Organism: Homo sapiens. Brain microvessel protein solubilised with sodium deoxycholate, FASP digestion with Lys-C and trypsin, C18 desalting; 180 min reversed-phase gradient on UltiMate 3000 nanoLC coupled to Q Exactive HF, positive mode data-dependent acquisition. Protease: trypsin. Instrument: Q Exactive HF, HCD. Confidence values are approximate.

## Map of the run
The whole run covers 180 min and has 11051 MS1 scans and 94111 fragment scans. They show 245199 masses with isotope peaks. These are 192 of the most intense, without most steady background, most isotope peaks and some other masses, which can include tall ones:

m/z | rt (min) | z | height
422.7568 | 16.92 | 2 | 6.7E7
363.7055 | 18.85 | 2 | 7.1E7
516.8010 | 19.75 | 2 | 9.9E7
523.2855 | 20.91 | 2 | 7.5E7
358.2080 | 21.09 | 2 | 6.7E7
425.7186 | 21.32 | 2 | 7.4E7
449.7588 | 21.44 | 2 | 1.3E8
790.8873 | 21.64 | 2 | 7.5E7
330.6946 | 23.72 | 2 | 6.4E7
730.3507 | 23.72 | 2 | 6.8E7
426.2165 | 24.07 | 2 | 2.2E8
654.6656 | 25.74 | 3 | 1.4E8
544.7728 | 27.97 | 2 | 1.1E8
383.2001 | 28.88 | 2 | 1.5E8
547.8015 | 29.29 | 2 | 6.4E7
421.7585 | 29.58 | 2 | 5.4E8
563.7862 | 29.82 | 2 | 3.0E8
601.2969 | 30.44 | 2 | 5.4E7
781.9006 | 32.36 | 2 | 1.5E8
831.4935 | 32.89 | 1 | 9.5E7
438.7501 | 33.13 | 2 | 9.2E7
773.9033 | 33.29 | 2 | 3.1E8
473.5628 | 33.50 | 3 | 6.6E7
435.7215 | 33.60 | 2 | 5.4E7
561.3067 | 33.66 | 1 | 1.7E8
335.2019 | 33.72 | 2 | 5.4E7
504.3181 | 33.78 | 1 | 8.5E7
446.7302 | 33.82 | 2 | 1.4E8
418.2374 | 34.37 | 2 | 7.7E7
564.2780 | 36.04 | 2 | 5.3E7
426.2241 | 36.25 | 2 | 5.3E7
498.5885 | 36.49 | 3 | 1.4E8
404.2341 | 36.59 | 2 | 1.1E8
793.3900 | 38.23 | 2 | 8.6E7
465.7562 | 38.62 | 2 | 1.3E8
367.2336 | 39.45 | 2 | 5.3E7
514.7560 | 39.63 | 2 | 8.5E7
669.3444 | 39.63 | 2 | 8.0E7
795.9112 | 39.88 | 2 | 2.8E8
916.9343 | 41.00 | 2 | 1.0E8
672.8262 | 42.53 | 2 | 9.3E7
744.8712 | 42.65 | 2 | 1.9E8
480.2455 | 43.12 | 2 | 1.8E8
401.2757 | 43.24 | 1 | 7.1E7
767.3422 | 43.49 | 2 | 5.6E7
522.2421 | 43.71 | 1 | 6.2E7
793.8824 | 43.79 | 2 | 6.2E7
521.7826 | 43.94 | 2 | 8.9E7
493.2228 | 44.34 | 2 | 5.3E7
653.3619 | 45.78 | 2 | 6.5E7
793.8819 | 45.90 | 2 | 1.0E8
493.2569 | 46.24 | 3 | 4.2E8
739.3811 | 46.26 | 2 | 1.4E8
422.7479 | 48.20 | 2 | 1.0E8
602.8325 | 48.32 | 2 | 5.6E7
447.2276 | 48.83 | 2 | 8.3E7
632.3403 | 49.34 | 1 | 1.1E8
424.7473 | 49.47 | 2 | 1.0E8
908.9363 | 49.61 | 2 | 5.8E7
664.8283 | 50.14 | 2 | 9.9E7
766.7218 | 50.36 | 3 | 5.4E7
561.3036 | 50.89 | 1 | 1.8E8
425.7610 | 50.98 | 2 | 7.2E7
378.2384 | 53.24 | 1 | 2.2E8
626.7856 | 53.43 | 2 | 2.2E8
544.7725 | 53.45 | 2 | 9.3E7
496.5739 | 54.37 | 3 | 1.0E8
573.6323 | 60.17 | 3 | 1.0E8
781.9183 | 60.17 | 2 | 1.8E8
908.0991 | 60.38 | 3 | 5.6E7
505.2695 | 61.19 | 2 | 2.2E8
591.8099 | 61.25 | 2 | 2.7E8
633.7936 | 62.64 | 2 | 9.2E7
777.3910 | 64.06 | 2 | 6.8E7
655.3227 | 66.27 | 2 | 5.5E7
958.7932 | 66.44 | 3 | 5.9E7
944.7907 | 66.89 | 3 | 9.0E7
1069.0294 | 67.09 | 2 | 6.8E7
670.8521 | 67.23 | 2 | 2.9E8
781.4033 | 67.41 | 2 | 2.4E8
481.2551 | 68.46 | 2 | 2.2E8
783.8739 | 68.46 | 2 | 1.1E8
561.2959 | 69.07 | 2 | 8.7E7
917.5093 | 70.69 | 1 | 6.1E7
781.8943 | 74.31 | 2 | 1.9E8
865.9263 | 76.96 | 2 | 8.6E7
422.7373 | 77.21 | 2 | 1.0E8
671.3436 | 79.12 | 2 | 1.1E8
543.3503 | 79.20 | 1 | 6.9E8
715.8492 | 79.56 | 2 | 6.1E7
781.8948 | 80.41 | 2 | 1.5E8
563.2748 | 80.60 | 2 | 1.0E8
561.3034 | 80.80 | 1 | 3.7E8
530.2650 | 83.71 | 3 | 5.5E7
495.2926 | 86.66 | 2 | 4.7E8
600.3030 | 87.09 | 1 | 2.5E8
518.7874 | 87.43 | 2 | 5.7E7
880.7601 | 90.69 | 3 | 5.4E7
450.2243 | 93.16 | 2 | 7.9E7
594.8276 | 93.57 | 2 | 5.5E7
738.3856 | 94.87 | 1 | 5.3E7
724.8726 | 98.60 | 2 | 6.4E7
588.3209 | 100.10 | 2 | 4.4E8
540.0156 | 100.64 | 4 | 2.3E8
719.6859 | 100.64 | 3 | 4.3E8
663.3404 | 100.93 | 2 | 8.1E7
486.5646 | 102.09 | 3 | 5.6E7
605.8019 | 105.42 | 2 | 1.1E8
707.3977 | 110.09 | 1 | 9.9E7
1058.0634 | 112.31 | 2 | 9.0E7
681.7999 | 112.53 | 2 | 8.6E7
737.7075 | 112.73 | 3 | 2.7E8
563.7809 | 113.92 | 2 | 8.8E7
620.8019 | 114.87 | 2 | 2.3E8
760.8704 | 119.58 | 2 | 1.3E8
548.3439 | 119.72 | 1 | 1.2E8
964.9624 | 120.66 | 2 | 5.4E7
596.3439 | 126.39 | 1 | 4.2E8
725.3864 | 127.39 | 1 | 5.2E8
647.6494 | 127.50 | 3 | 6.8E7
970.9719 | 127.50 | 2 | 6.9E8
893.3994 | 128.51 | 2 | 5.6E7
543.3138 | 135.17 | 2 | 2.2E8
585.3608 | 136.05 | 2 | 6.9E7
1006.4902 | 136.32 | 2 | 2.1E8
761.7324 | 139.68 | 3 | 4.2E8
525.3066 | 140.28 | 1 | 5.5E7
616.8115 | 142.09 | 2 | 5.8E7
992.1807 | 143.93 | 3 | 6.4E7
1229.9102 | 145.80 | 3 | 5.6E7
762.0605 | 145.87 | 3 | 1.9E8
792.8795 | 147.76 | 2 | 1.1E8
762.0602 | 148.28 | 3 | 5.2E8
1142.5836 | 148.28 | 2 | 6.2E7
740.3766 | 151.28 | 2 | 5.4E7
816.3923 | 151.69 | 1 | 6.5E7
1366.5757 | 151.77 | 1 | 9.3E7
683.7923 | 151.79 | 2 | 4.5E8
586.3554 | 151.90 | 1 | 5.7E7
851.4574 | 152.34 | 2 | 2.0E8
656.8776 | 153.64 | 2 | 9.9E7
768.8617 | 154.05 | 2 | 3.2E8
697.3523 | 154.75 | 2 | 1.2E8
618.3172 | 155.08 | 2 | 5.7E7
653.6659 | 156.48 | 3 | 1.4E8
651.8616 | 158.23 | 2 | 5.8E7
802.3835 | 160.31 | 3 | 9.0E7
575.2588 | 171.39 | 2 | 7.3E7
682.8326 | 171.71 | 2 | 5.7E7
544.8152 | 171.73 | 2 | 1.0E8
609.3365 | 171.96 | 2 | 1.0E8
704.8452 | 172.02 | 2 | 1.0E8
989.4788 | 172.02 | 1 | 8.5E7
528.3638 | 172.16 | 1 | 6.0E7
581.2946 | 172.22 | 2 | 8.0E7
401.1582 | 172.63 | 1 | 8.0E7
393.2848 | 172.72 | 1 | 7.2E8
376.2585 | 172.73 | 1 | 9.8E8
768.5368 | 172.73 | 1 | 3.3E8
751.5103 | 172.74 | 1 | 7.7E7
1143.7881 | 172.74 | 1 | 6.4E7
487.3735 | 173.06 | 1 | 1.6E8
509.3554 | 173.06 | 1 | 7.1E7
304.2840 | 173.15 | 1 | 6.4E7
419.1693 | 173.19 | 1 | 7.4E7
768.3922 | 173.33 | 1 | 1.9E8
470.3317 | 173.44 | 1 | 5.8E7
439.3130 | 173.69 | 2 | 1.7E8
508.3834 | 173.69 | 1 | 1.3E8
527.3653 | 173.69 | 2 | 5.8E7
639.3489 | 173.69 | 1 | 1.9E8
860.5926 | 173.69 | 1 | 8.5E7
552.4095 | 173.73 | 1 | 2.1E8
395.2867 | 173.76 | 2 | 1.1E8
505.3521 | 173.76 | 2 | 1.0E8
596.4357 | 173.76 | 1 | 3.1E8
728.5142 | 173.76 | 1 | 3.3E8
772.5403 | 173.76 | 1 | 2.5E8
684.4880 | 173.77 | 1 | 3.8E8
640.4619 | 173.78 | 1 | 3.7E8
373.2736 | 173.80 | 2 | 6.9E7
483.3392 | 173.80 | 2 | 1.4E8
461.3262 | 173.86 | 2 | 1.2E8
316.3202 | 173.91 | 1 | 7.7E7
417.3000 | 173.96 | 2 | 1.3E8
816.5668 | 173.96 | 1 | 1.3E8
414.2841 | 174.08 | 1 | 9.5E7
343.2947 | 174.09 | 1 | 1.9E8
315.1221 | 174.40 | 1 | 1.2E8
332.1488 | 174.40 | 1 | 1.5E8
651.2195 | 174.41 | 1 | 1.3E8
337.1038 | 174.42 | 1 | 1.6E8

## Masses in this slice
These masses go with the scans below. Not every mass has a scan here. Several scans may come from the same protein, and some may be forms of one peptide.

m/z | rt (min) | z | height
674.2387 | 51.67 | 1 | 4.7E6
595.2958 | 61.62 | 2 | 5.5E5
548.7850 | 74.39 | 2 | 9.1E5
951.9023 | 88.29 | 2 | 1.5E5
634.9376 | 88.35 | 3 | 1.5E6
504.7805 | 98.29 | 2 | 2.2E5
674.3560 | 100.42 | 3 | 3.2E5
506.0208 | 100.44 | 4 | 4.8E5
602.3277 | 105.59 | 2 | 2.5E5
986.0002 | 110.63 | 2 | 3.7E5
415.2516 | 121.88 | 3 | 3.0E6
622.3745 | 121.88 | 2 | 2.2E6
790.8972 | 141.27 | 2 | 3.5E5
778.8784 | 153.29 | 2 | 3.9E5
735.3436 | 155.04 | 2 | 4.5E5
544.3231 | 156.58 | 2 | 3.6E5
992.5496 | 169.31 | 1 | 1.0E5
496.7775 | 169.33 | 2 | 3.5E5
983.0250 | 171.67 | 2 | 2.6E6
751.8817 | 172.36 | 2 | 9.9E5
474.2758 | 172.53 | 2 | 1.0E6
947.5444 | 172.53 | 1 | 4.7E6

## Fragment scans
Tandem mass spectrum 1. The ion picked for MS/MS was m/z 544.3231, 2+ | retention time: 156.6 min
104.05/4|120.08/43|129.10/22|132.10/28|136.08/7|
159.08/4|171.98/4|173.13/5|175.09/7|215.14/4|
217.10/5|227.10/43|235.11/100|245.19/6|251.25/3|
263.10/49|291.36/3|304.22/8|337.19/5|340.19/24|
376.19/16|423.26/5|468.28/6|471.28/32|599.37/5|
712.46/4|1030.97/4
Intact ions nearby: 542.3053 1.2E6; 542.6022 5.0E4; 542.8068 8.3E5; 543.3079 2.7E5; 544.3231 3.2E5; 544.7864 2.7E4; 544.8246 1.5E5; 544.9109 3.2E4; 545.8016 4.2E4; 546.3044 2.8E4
Candidate: DFLLKPELL
How sure: almost certain
Runners-up: none
Annotated peaks: a2 = 235.11 | b2 = 263.10 | int PE = 227.10 | imm F = 120.08 | y4 = 471.28 | y1 = 132.10 | int PEL = 340.19 | b3 = 376.19 | y2 = 245.19 | int LKPE = 468.28 | y5 = 599.37 | y6 = 712.46

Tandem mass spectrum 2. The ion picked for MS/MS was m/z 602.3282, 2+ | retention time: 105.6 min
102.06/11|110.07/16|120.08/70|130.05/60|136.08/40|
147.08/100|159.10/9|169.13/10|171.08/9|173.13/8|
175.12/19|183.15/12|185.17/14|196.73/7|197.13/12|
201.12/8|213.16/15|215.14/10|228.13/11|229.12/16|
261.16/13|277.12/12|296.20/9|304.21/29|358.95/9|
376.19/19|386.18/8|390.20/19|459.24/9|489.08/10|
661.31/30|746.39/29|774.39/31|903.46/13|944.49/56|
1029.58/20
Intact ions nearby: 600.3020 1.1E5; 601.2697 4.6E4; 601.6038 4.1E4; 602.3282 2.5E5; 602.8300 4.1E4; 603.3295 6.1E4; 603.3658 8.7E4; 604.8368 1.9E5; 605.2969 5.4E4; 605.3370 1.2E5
Candidate: RNDFQLIGIQ
How sure: almost certain
Runners-up: none
Annotated peaks: y1 = 147.08 | imm F = 120.08 | y1-NH3 = 130.05 | b8 = 944.49 | b6 = 774.39 | b5 = 661.31 | a6 = 746.39 | b3 = 386.18

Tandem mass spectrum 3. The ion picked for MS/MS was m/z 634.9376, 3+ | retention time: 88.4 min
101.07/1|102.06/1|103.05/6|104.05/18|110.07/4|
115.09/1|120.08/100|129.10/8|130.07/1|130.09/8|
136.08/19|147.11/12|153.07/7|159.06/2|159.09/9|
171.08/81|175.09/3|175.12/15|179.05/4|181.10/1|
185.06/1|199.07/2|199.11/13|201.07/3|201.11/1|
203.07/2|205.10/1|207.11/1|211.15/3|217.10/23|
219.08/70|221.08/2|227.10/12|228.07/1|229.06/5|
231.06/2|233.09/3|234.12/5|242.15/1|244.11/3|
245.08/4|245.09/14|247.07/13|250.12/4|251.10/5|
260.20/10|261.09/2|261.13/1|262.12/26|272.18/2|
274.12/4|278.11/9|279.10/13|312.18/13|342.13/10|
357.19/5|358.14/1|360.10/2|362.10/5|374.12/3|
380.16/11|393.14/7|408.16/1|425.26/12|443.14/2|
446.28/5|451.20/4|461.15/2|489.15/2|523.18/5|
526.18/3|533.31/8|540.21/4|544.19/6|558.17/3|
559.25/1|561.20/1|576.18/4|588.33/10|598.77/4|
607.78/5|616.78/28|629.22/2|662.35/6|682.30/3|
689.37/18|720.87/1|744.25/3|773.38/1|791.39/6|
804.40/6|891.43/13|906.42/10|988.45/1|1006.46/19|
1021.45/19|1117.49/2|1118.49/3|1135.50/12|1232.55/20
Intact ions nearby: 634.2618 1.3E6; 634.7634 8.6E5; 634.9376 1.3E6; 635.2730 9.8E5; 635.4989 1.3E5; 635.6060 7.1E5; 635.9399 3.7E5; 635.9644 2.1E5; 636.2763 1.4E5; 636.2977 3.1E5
Candidate: FNYDMPEDSDTYLHR
How sure: almost certain
Runners-up: none
Annotated peaks: imm F = 120.08 | int DM-CO = 219.08 | y10(2+) = 616.78 | b2 = 262.12 | y10 = 1232.55 | y8 = 1006.46 | imm Y = 136.08 | imm M = 104.05 | y5 = 689.37 | y1 = 175.12 | b2-NH3 = 245.09 | y7 = 891.43 | y2 = 312.18 | int DM = 247.07 | int PE-CO = 199.11 | int YD = 279.10 | y9 = 1135.50 | int PE = 227.10 | y3 = 425.26 | int PED = 342.13 | y4 = 588.33 | int NY = 278.11 | int NYD = 393.14 | y6 = 804.40 | int PEDSD = 544.19 | a2 = 234.12 | int YD-CO = 251.10 | y10-H2O(2+) = 607.78 | b4-NH3 = 523.18 | int NY-CO = 250.12 | imm H = 110.07 | int ED = 245.08 | b4 = 540.21 | y11(2+) = 682.30 | b2-H2O = 244.11 | int DS = 203.07 | y9-H2O = 1117.49 | int MPE = 358.14 | imm E = 102.06 | y9-H2O(2+) = 559.25 | int DS-H2O = 185.06 | b3-NH3 = 408.16 | y8-H2O = 988.45

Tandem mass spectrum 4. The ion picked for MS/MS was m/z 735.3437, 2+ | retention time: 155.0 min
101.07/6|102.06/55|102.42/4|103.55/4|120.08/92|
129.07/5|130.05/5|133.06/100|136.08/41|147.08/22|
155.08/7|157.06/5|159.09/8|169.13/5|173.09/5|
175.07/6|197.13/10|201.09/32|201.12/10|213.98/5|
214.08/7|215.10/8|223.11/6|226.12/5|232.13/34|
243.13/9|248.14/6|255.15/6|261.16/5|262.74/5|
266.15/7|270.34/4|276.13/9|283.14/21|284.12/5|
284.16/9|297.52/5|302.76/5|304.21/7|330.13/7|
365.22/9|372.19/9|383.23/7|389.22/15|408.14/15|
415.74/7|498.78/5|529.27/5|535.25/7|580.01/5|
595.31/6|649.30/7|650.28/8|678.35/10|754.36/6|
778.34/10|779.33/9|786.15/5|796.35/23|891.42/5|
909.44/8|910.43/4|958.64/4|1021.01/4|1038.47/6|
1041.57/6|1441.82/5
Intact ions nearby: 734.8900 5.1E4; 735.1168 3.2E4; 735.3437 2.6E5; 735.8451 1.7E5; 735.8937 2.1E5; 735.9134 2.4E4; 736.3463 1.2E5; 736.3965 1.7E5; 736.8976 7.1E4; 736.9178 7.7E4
Candidate: QFLYDEIEAEVN
How sure: almost certain
Runners-up: none
Annotated peaks: y1 = 133.06 | imm F = 120.08 | imm E = 102.06 | imm Y = 136.08 | y2 = 232.13 | int EA = 201.09 | b6 = 796.35 | int YDE = 408.14 | b3 = 389.22 | b6-H2O = 778.34 | int EI = 243.13 | b6-NH3 = 779.33 | b3-NH3 = 372.19 | b2 = 276.13 | y2-NH3 = 215.10 | b5-NH3 = 650.28 | b7 = 909.44 | b4-NH3 = 535.25 | b5-H2O = 649.30 | int EAE = 330.13 | a2 = 248.14 | a1 = 101.07 | b8 = 1038.47 | int FL = 261.16 | int EA-CO = 173.09 | b7-H2O = 891.42

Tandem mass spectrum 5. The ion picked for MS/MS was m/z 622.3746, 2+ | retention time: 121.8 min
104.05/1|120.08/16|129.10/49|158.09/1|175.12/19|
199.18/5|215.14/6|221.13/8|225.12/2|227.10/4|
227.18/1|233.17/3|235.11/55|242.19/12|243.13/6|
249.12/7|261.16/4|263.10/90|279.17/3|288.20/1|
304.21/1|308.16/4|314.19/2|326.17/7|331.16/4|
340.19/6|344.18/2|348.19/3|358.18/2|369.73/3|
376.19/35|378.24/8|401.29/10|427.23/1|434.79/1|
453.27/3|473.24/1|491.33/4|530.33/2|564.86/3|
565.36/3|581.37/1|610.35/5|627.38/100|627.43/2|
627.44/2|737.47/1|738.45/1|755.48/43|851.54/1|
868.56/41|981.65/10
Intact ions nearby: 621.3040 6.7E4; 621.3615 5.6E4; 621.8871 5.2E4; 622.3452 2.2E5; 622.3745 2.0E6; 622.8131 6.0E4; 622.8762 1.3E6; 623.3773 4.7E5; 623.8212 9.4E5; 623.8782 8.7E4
Relative to scan 1, this peptide measures about 156.10 Da heavier. The peaks in common include scan 1's b2 and b3. Shifted by that mass: that scan's y1 to 288.20 (y2 here), y2 to 401.29 (y3 here), y4 to 627.38 (y5 here), y5 to 755.48 (y6 here), y6 to 868.56 (y7 here).
Candidate: DFLLKPELLR
How sure: almost certain
Runners-up: none
Annotated peaks: y5 = 627.38 | b2 = 263.10 | a2 = 235.11 | y6 = 755.48 | y7 = 868.56 | b3 = 376.19 | y1 = 175.12 | imm F = 120.08 | int LK = 242.19 | y8 = 981.65 | y3 = 401.29 | y6(2+) = 378.24 | int PEL = 340.19 | int EL = 243.13 | int EL-CO = 215.14 | int LL-CO = 199.18 | y5-NH3 = 610.35 | int PE = 227.10 | int FL = 261.16 | y8(2+) = 491.33 | a3 = 348.19 | y9(2+) isotope = 565.36 | int FL-CO = 233.17 | int PELL = 453.27 | y6-NH3(2+) = 369.73 | y9(2+) = 564.86 | int EL-H2O = 225.12 | y4 = 530.33 | y5(2+) = 314.19 | b3-H2O = 358.18 | y6-NH3 = 738.45 | int LL = 227.18 | y7(2+) = 434.79 | y2 = 288.20 | y1-NH3 = 158.09 | y6-H2O = 737.47 | y7-NH3 = 851.54

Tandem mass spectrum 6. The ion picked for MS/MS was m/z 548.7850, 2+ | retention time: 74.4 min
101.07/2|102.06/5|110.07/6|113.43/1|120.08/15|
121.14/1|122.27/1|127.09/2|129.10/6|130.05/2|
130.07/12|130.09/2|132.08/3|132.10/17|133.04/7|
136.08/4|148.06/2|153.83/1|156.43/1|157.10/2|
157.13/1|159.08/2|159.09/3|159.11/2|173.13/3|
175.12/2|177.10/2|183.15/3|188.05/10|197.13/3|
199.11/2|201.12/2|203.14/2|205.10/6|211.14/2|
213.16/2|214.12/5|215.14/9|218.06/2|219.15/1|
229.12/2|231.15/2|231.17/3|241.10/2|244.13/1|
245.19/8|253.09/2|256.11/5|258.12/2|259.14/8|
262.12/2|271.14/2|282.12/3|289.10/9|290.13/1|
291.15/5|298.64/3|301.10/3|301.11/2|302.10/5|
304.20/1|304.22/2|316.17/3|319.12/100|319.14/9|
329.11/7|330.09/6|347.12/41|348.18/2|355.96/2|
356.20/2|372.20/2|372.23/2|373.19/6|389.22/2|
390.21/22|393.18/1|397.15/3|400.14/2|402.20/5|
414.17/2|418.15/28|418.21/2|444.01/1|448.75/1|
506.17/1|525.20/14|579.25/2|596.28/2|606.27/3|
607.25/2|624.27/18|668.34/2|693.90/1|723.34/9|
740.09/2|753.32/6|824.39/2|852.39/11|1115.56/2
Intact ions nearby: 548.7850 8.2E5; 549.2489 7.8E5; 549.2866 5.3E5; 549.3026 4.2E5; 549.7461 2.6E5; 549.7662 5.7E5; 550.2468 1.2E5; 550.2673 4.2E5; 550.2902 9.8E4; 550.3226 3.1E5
Candidate: SGHDQVVELL
How sure: almost certain
Runners-up: none
Annotated peaks: b6 = 624.27 | y1 = 132.10 | b5 = 525.20 | b8 = 852.39 | b7 = 723.34 | y2 = 245.19 | imm H = 110.07 | imm E = 102.06 | b4 = 397.15 | b3 = 282.12 | b6-H2O = 606.27 | a8 = 824.39 | b6-NH3 = 607.25 | imm Q = 101.07 | a6 = 596.28

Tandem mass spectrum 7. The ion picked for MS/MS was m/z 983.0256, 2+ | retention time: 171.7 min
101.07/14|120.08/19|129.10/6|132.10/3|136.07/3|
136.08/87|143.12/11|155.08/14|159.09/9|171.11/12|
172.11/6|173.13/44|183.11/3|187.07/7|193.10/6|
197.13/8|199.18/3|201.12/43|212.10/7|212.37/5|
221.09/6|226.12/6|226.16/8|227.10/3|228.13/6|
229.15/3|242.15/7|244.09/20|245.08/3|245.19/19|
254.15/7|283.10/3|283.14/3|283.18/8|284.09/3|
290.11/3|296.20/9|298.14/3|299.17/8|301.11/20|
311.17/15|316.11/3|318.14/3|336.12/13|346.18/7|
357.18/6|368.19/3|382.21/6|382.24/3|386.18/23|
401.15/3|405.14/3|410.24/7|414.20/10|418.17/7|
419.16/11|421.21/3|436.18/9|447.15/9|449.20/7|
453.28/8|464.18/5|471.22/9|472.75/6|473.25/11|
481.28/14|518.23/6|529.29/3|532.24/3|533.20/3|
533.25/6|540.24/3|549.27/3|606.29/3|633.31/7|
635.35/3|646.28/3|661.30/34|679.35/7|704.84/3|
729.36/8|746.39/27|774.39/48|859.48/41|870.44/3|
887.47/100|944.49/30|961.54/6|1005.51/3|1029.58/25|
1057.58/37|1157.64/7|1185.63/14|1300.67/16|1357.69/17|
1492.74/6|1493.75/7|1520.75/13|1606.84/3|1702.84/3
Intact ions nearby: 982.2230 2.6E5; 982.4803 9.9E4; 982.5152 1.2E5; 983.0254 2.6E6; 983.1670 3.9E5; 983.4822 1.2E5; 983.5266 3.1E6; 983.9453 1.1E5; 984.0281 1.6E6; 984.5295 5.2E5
Against scan 2, this peptide measures about 761.39 Da heavier. Recurring here: scan 2's b3, b5, b6 and b8.
Candidate: RNDFQLIGIQDGYLSLL
How sure: almost certain
Runners-up: none
Annotated peaks: b7 = 887.47 | imm Y = 136.08 | b6 = 774.39 | int LS-CO = 173.13 | int LS = 201.12 | a7 = 859.48 | b9 = 1057.58 | b5 = 661.30 | b8 = 944.49 | a6 = 746.39 | a9 = 1029.58 | b3 = 386.18 | int QD = 244.09 | int QDG = 301.11 | imm F = 120.08 | y2 = 245.19 | b12 = 1357.69 | b11 = 1300.67 | imm Q = 101.07 | b10 = 1185.63 | int DGY = 336.12 | b13 = 1520.75 | int IG = 171.11 | int IG-CO = 143.12 | int GIQD = 414.20 | int GIQ = 299.17 | a13 isotope = 1493.75 | b12(2+) = 679.35 | int QL = 242.15 | a5 = 633.31 | a10 = 1157.64 | int DGYL = 449.20 | int GY-CO = 193.10 | int GY = 221.09 | b4 = 533.25 | a13 = 1492.74 | b8(2+) = 472.75 | int IQD = 357.18 | int QDGY = 464.18 | y1 = 132.10 | b15-H2O = 1702.84 | b7-NH3 = 870.44 | int LS-H2O = 183.11 | int GYLS = 421.21

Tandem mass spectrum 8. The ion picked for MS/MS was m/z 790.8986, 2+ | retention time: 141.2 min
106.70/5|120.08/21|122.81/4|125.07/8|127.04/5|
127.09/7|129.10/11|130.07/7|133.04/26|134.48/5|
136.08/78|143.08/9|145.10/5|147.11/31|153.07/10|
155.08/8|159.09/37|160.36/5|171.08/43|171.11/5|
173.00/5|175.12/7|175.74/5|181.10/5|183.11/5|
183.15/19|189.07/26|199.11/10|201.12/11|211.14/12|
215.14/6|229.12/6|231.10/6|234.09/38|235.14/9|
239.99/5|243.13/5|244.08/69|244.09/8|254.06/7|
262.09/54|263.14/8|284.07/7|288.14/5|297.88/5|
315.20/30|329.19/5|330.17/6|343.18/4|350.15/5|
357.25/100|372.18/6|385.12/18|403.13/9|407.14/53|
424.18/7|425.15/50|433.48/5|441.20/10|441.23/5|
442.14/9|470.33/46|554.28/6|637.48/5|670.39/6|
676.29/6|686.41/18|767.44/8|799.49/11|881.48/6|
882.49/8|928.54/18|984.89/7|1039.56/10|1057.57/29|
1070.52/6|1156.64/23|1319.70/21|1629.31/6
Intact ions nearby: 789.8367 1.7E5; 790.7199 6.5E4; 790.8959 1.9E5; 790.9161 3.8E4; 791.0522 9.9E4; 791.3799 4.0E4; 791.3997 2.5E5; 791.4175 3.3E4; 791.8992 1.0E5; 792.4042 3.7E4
Candidate: C(cam)TYVEEITDLPIK
How sure: almost certain
Runners-up: none
Annotated peaks: y3 = 357.25 | imm Y = 136.08 | b2-H2O = 244.08 | b2 = 262.09 | b3-H2O = 407.14 | b3 = 425.15 | y4 = 470.33 | a2 = 234.09 | y1 = 147.11 | y9 = 1057.57 | a1 = 133.04 | y10 = 1156.64 | y11 = 1319.70 | int LP-CO = 183.15 | y6 = 686.41 | y8 = 928.54 | int LP = 211.14 | int VE-CO = 201.12 | y7 = 799.49 | y1-H2O = 129.10 | y9-H2O = 1039.56 | int YV-CO = 235.14 | int YV = 263.14 | int EEI = 372.18 | int VE = 229.12 | int IT = 215.14 | int ITD = 330.17 | int EI = 243.13

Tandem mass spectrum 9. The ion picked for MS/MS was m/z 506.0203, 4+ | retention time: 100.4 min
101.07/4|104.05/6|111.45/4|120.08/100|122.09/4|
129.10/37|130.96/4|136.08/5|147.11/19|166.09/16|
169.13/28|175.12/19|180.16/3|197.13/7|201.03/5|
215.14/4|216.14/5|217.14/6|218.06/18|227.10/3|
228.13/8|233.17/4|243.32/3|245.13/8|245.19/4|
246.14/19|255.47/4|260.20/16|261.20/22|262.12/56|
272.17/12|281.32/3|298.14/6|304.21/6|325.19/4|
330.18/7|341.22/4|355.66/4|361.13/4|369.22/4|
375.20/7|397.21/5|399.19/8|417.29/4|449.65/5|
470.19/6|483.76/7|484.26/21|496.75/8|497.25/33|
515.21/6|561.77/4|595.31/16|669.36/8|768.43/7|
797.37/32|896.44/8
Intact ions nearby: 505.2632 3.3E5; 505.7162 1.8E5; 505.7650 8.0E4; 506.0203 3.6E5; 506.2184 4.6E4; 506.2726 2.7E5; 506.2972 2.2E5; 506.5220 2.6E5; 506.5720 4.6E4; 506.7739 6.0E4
Candidate: GVSKPEAVLFPVSDWHPR
How sure: highly likely
Runners-up: none
Annotated peaks: imm F = 120.08 | a2 = 129.10 | y8(2+) = 497.25 | y6 = 797.37 | int PV-CO = 169.13 | y1 = 175.12 | y4 = 595.31 | y2 = 272.17 | y7 = 896.44 | y6(2+) = 399.19 | int FP = 245.13 | b7 = 669.36 | int PV = 197.13 | b8 = 768.43 | int PEA = 298.14 | a3 = 216.14 | int PEAV = 397.21 | y9-H2O(2+) = 561.77 | int PE = 227.10

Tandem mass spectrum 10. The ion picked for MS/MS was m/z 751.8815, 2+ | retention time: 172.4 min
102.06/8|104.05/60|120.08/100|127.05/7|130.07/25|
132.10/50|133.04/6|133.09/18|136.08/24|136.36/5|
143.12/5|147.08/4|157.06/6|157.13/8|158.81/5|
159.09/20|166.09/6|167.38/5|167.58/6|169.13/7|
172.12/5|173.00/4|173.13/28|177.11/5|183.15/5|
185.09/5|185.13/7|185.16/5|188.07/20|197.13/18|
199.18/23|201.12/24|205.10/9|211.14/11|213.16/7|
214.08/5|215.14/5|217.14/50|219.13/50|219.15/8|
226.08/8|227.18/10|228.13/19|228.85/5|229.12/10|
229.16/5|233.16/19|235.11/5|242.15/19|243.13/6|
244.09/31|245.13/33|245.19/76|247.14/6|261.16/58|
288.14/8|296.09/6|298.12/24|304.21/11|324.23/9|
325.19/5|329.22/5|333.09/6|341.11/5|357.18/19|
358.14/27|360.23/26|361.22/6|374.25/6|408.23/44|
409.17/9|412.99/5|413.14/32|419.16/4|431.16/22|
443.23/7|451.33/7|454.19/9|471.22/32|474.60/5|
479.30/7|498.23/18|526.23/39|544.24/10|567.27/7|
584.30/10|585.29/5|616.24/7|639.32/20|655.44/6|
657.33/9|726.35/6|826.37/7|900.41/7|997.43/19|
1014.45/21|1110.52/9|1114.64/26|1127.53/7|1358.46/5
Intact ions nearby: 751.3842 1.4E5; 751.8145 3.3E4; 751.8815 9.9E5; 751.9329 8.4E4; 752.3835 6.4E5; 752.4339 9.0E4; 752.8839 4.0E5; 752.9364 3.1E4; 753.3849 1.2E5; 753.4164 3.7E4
Candidate: EWDLLNENIMLL
How sure: almost certain
Runners-up: none
Annotated peaks: y2 = 245.19 | imm M = 104.05 | y1 = 132.10 | b4-H2O = 526.23 | b3-H2O = 413.14 | int LNEN = 471.22 | int NEN = 358.14 | b2-H2O = 298.12 | b3 = 431.16 | b8 = 1014.45 | b5-H2O = 639.32 | imm W = 159.09 | b8-NH3 = 997.43 | int LNE = 357.18 | b4 = 544.24 | y2-H2O = 227.18 | b9-NH3 = 1110.52 | b5 = 657.33 | a1 = 102.06 | a2 = 288.14 | b9 = 1127.53 | b7 = 900.41

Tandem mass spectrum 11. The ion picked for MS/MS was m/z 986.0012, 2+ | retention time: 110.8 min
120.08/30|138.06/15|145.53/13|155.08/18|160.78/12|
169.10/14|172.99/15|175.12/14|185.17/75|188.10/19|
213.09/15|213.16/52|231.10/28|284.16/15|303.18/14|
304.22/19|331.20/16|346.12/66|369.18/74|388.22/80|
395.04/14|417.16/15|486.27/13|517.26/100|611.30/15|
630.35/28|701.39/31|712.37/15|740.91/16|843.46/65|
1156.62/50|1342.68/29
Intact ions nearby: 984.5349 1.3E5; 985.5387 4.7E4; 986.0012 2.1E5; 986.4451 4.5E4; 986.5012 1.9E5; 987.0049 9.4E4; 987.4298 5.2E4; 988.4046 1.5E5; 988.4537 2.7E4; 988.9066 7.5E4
Candidate: IVTEDAGEGGLDLAIEGPSK
How sure: highly likely
Runners-up: none
Annotated peaks: y5 = 517.26 | y4 = 388.22 | a2 = 185.17 | int TED = 346.12 | b2 = 213.16 | y12 = 1156.62 | y7 = 701.39 | y14 = 1342.68 | y6 = 630.35 | int TE = 231.10 | int GP = 155.08 | y3 = 331.20 | int TEDA = 417.16 | int TE-H2O = 213.09 | b6-H2O = 611.30

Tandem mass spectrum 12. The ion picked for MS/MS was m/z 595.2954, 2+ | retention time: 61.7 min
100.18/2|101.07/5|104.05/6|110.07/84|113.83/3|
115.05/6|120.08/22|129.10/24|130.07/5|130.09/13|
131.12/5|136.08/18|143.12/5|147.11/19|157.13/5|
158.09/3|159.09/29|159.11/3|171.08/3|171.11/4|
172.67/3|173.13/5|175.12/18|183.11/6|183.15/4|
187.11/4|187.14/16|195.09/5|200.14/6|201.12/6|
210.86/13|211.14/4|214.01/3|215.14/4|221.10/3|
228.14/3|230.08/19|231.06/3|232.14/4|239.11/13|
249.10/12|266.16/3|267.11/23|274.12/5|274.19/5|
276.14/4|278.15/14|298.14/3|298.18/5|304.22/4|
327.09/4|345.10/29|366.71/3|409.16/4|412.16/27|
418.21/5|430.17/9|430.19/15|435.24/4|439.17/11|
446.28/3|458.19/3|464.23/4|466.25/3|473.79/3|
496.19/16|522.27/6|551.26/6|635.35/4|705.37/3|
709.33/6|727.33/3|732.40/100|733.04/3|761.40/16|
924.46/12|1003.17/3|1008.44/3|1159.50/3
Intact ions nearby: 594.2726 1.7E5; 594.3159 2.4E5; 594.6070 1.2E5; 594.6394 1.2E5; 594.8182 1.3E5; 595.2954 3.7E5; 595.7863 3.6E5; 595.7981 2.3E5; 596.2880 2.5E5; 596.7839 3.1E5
Candidate: GGDDIPLSPYR
How sure: almost certain
Runners-up: none
Annotated peaks: y6 = 732.40 | b4 = 345.10 | b3 = 230.08 | imm Y = 136.08 | y1 = 175.12 | a5 = 430.19 | y4 = 522.27 | b2 = 115.05 | y3-NH3 = 418.21 | int PLS = 298.18 | b4-H2O = 327.09 | y3 = 435.24 | y5 = 635.35 | y6(2+) = 366.71 | y1-NH3 = 158.09 | b5 = 458.19

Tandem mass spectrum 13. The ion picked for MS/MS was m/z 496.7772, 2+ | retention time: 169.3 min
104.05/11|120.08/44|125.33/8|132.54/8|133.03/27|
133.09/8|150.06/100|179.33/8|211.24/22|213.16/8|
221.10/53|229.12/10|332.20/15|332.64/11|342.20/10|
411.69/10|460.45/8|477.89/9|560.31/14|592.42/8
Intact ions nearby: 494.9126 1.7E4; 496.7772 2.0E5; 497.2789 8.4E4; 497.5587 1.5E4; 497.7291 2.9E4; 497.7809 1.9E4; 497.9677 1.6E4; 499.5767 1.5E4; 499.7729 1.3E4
Candidate: FALVEVIAM
How sure: almost certain
Runners-up: none
Annotated peaks: y1 = 150.06 | y2 = 221.10 | imm F = 120.08 | b3 = 332.20 | b5 = 560.31 | imm M = 104.05 | int VE = 229.12 | int LVE = 342.20 | int LV = 213.16

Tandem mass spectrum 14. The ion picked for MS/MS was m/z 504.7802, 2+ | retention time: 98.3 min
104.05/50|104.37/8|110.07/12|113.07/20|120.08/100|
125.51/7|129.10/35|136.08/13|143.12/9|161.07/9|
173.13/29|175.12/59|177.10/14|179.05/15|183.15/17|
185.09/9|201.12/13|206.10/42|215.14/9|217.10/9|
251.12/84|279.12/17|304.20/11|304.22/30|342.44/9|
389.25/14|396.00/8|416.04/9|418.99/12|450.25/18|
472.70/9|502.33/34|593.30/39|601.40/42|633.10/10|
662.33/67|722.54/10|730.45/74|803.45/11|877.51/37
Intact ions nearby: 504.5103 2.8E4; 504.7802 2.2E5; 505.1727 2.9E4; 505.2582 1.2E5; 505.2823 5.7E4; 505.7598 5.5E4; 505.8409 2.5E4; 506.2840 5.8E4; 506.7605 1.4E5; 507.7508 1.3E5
Candidate: MFEVILTR
How sure: almost certain
Runners-up: none
Annotated peaks: imm F = 120.08 | a2 = 251.12 | y6 = 730.45 | y1 = 175.12 | imm M = 104.05 | y5 = 601.40 | y7 = 877.51 | y4 = 502.33 | b2 = 279.12 | y3 = 389.25 | int LT = 215.14

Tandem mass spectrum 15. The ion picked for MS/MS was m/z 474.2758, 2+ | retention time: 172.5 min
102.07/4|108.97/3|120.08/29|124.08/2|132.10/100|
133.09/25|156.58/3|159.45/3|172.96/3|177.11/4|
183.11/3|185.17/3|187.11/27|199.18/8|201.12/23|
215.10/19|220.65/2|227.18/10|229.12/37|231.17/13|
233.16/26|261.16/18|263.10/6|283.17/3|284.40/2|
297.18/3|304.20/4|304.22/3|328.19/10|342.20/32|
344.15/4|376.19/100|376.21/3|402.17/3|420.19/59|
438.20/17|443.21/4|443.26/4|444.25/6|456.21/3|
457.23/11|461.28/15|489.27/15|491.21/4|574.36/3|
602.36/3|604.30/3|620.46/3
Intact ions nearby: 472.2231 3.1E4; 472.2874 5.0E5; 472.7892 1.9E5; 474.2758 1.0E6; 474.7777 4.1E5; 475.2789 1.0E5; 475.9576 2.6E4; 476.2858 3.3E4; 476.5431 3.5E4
Candidate: LFDLLDVL
How sure: almost certain
Runners-up: none
Annotated peaks: y1 = 132.10 | b3 = 376.19 | int DL = 229.12 | int DLL = 342.20 | imm F = 120.08 | int DV-CO = 187.11 | a2 = 233.16 | int DL-CO = 201.12 | int DV = 215.10 | b2 = 261.16 | a4 = 461.28 | b4 = 489.27 | y2 = 231.17 | int DLLD = 457.23 | int LL = 227.18 | y3-H2O = 328.19 | int LL-CO = 199.18 | int FD = 263.10 | a5 = 574.36 | b5 = 602.36

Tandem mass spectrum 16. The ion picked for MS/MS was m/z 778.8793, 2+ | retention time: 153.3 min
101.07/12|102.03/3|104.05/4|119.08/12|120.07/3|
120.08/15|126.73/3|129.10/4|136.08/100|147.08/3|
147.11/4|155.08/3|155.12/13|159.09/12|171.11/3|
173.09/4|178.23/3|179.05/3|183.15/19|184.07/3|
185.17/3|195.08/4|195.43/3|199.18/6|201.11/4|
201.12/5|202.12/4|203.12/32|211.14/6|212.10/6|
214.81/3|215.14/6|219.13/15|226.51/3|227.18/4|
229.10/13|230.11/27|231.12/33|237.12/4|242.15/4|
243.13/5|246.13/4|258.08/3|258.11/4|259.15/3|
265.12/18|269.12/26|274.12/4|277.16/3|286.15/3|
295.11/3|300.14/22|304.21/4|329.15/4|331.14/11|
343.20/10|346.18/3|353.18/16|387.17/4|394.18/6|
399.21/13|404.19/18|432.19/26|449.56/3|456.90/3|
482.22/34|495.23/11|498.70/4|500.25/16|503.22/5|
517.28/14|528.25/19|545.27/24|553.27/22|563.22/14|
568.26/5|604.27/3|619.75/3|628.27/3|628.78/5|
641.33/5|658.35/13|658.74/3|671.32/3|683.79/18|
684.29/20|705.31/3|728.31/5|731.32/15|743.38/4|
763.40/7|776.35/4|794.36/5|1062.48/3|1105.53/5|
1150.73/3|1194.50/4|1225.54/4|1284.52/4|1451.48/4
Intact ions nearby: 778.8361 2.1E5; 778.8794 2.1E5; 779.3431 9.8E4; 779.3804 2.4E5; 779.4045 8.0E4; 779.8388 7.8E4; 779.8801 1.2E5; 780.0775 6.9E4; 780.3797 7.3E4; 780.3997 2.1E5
Candidate: VMYTPMAPGNYLIS
How sure: highly likely
Runners-up: none
Annotated peaks: imm Y = 136.08 | b2 = 231.12 | a2 = 203.12 | int PGN = 269.12 | int PGNY = 432.19 | int PGNYL = 545.27 | int PMA = 300.14 | y2 = 219.13 | int PGNYLI = 658.35 | b4 = 495.23 | y7 = 763.40 | b3 = 394.18 | int PMAPGN = 568.26 | b7 = 794.36 | y2-H2O = 201.12 | b11 = 1225.54 | b7-H2O = 776.35 | imm M = 104.05 | b6-H2O = 705.31 | b10 = 1062.48

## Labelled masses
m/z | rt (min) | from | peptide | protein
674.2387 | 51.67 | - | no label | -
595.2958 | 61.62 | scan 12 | GGDDIPLSPYR | FLNB
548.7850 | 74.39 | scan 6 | SGHDQVVELL | ANK2
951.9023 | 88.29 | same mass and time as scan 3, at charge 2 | FNYDMPEDSDTYLHR | DDX39B (or a close relative)
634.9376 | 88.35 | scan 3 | FNYDMPEDSDTYLHR | DDX39B (or a close relative)
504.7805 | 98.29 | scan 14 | MFEVILTR | CYFIP1 (or a close relative)
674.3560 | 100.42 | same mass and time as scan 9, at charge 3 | GVSKPEAVLFPVSDWHPR | ITGA5
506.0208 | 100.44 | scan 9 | GVSKPEAVLFPVSDWHPR | ITGA5
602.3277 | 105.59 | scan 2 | RNDFQLIGIQ | EIF5A (or a close relative)
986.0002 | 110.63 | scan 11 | IVTEDAGEGGLDLAIEGPSK | FLNB
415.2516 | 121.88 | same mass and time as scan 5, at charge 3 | DFLLKPELLR | DDX39B (or a close relative)
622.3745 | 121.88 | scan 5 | DFLLKPELLR | DDX39B (or a close relative)
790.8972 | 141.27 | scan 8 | C(cam)TYVEEITDLPIK | PSMD12
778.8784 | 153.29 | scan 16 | VMYTPMAPGNYLIS | FLNB
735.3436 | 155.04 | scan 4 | QFLYDEIEAEVN | CYFIP1 (or a close relative)
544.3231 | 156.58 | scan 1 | DFLLKPELL | DDX39B (or a close relative)
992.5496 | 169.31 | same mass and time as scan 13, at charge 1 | FALVEVIAM | CYFIP1
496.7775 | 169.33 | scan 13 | FALVEVIAM | CYFIP1
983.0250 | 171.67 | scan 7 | RNDFQLIGIQDGYLSLL | EIF5A (or a close relative)
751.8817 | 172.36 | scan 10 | EWDLLNENIMLL | PSMD12
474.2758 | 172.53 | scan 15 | LFDLLDVL | DDX39B (or a close relative)
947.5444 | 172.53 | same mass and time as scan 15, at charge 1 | LFDLLDVL | DDX39B (or a close relative)

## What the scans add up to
- Scans 1, 3, 5 and 15: 4 peptides of Spliceosome RNA helicase DDX39B (DDX39B, Q13838). These scans cover residues 49-58, 278-285 and 360-374 of its 428 residues. Each could also come from a close relative.
- Scans 2 and 7: 2 peptides of Eukaryotic translation initiation factor 5A-1 (EIF5A, P63241). These scans cover residues 86-102 of its 154 residues. Each could also come from a close relative.
- Scans 4, 13 and 14: 3 peptides of Cytoplasmic FMR1-interacting protein 1 (CYFIP1, Q7L576). These scans cover residues 449-457, 685-696 and 1092-1099 of its 1253 residues. 2 of the peptides could also come from a close relative.
- Scans 8 and 10: 2 peptides of 26S proteasome non-ATPase regulatory subunit 12 (PSMD12, O00232). These scans cover residues 79-90 and 109-121 of its 456 residues.
- Scans 11, 12 and 16: 3 peptides of Filamin-B (FLNB, O75369). These scans cover residues 1595-1605, 1844-1863 and 2440-2453 of its 2602 residues.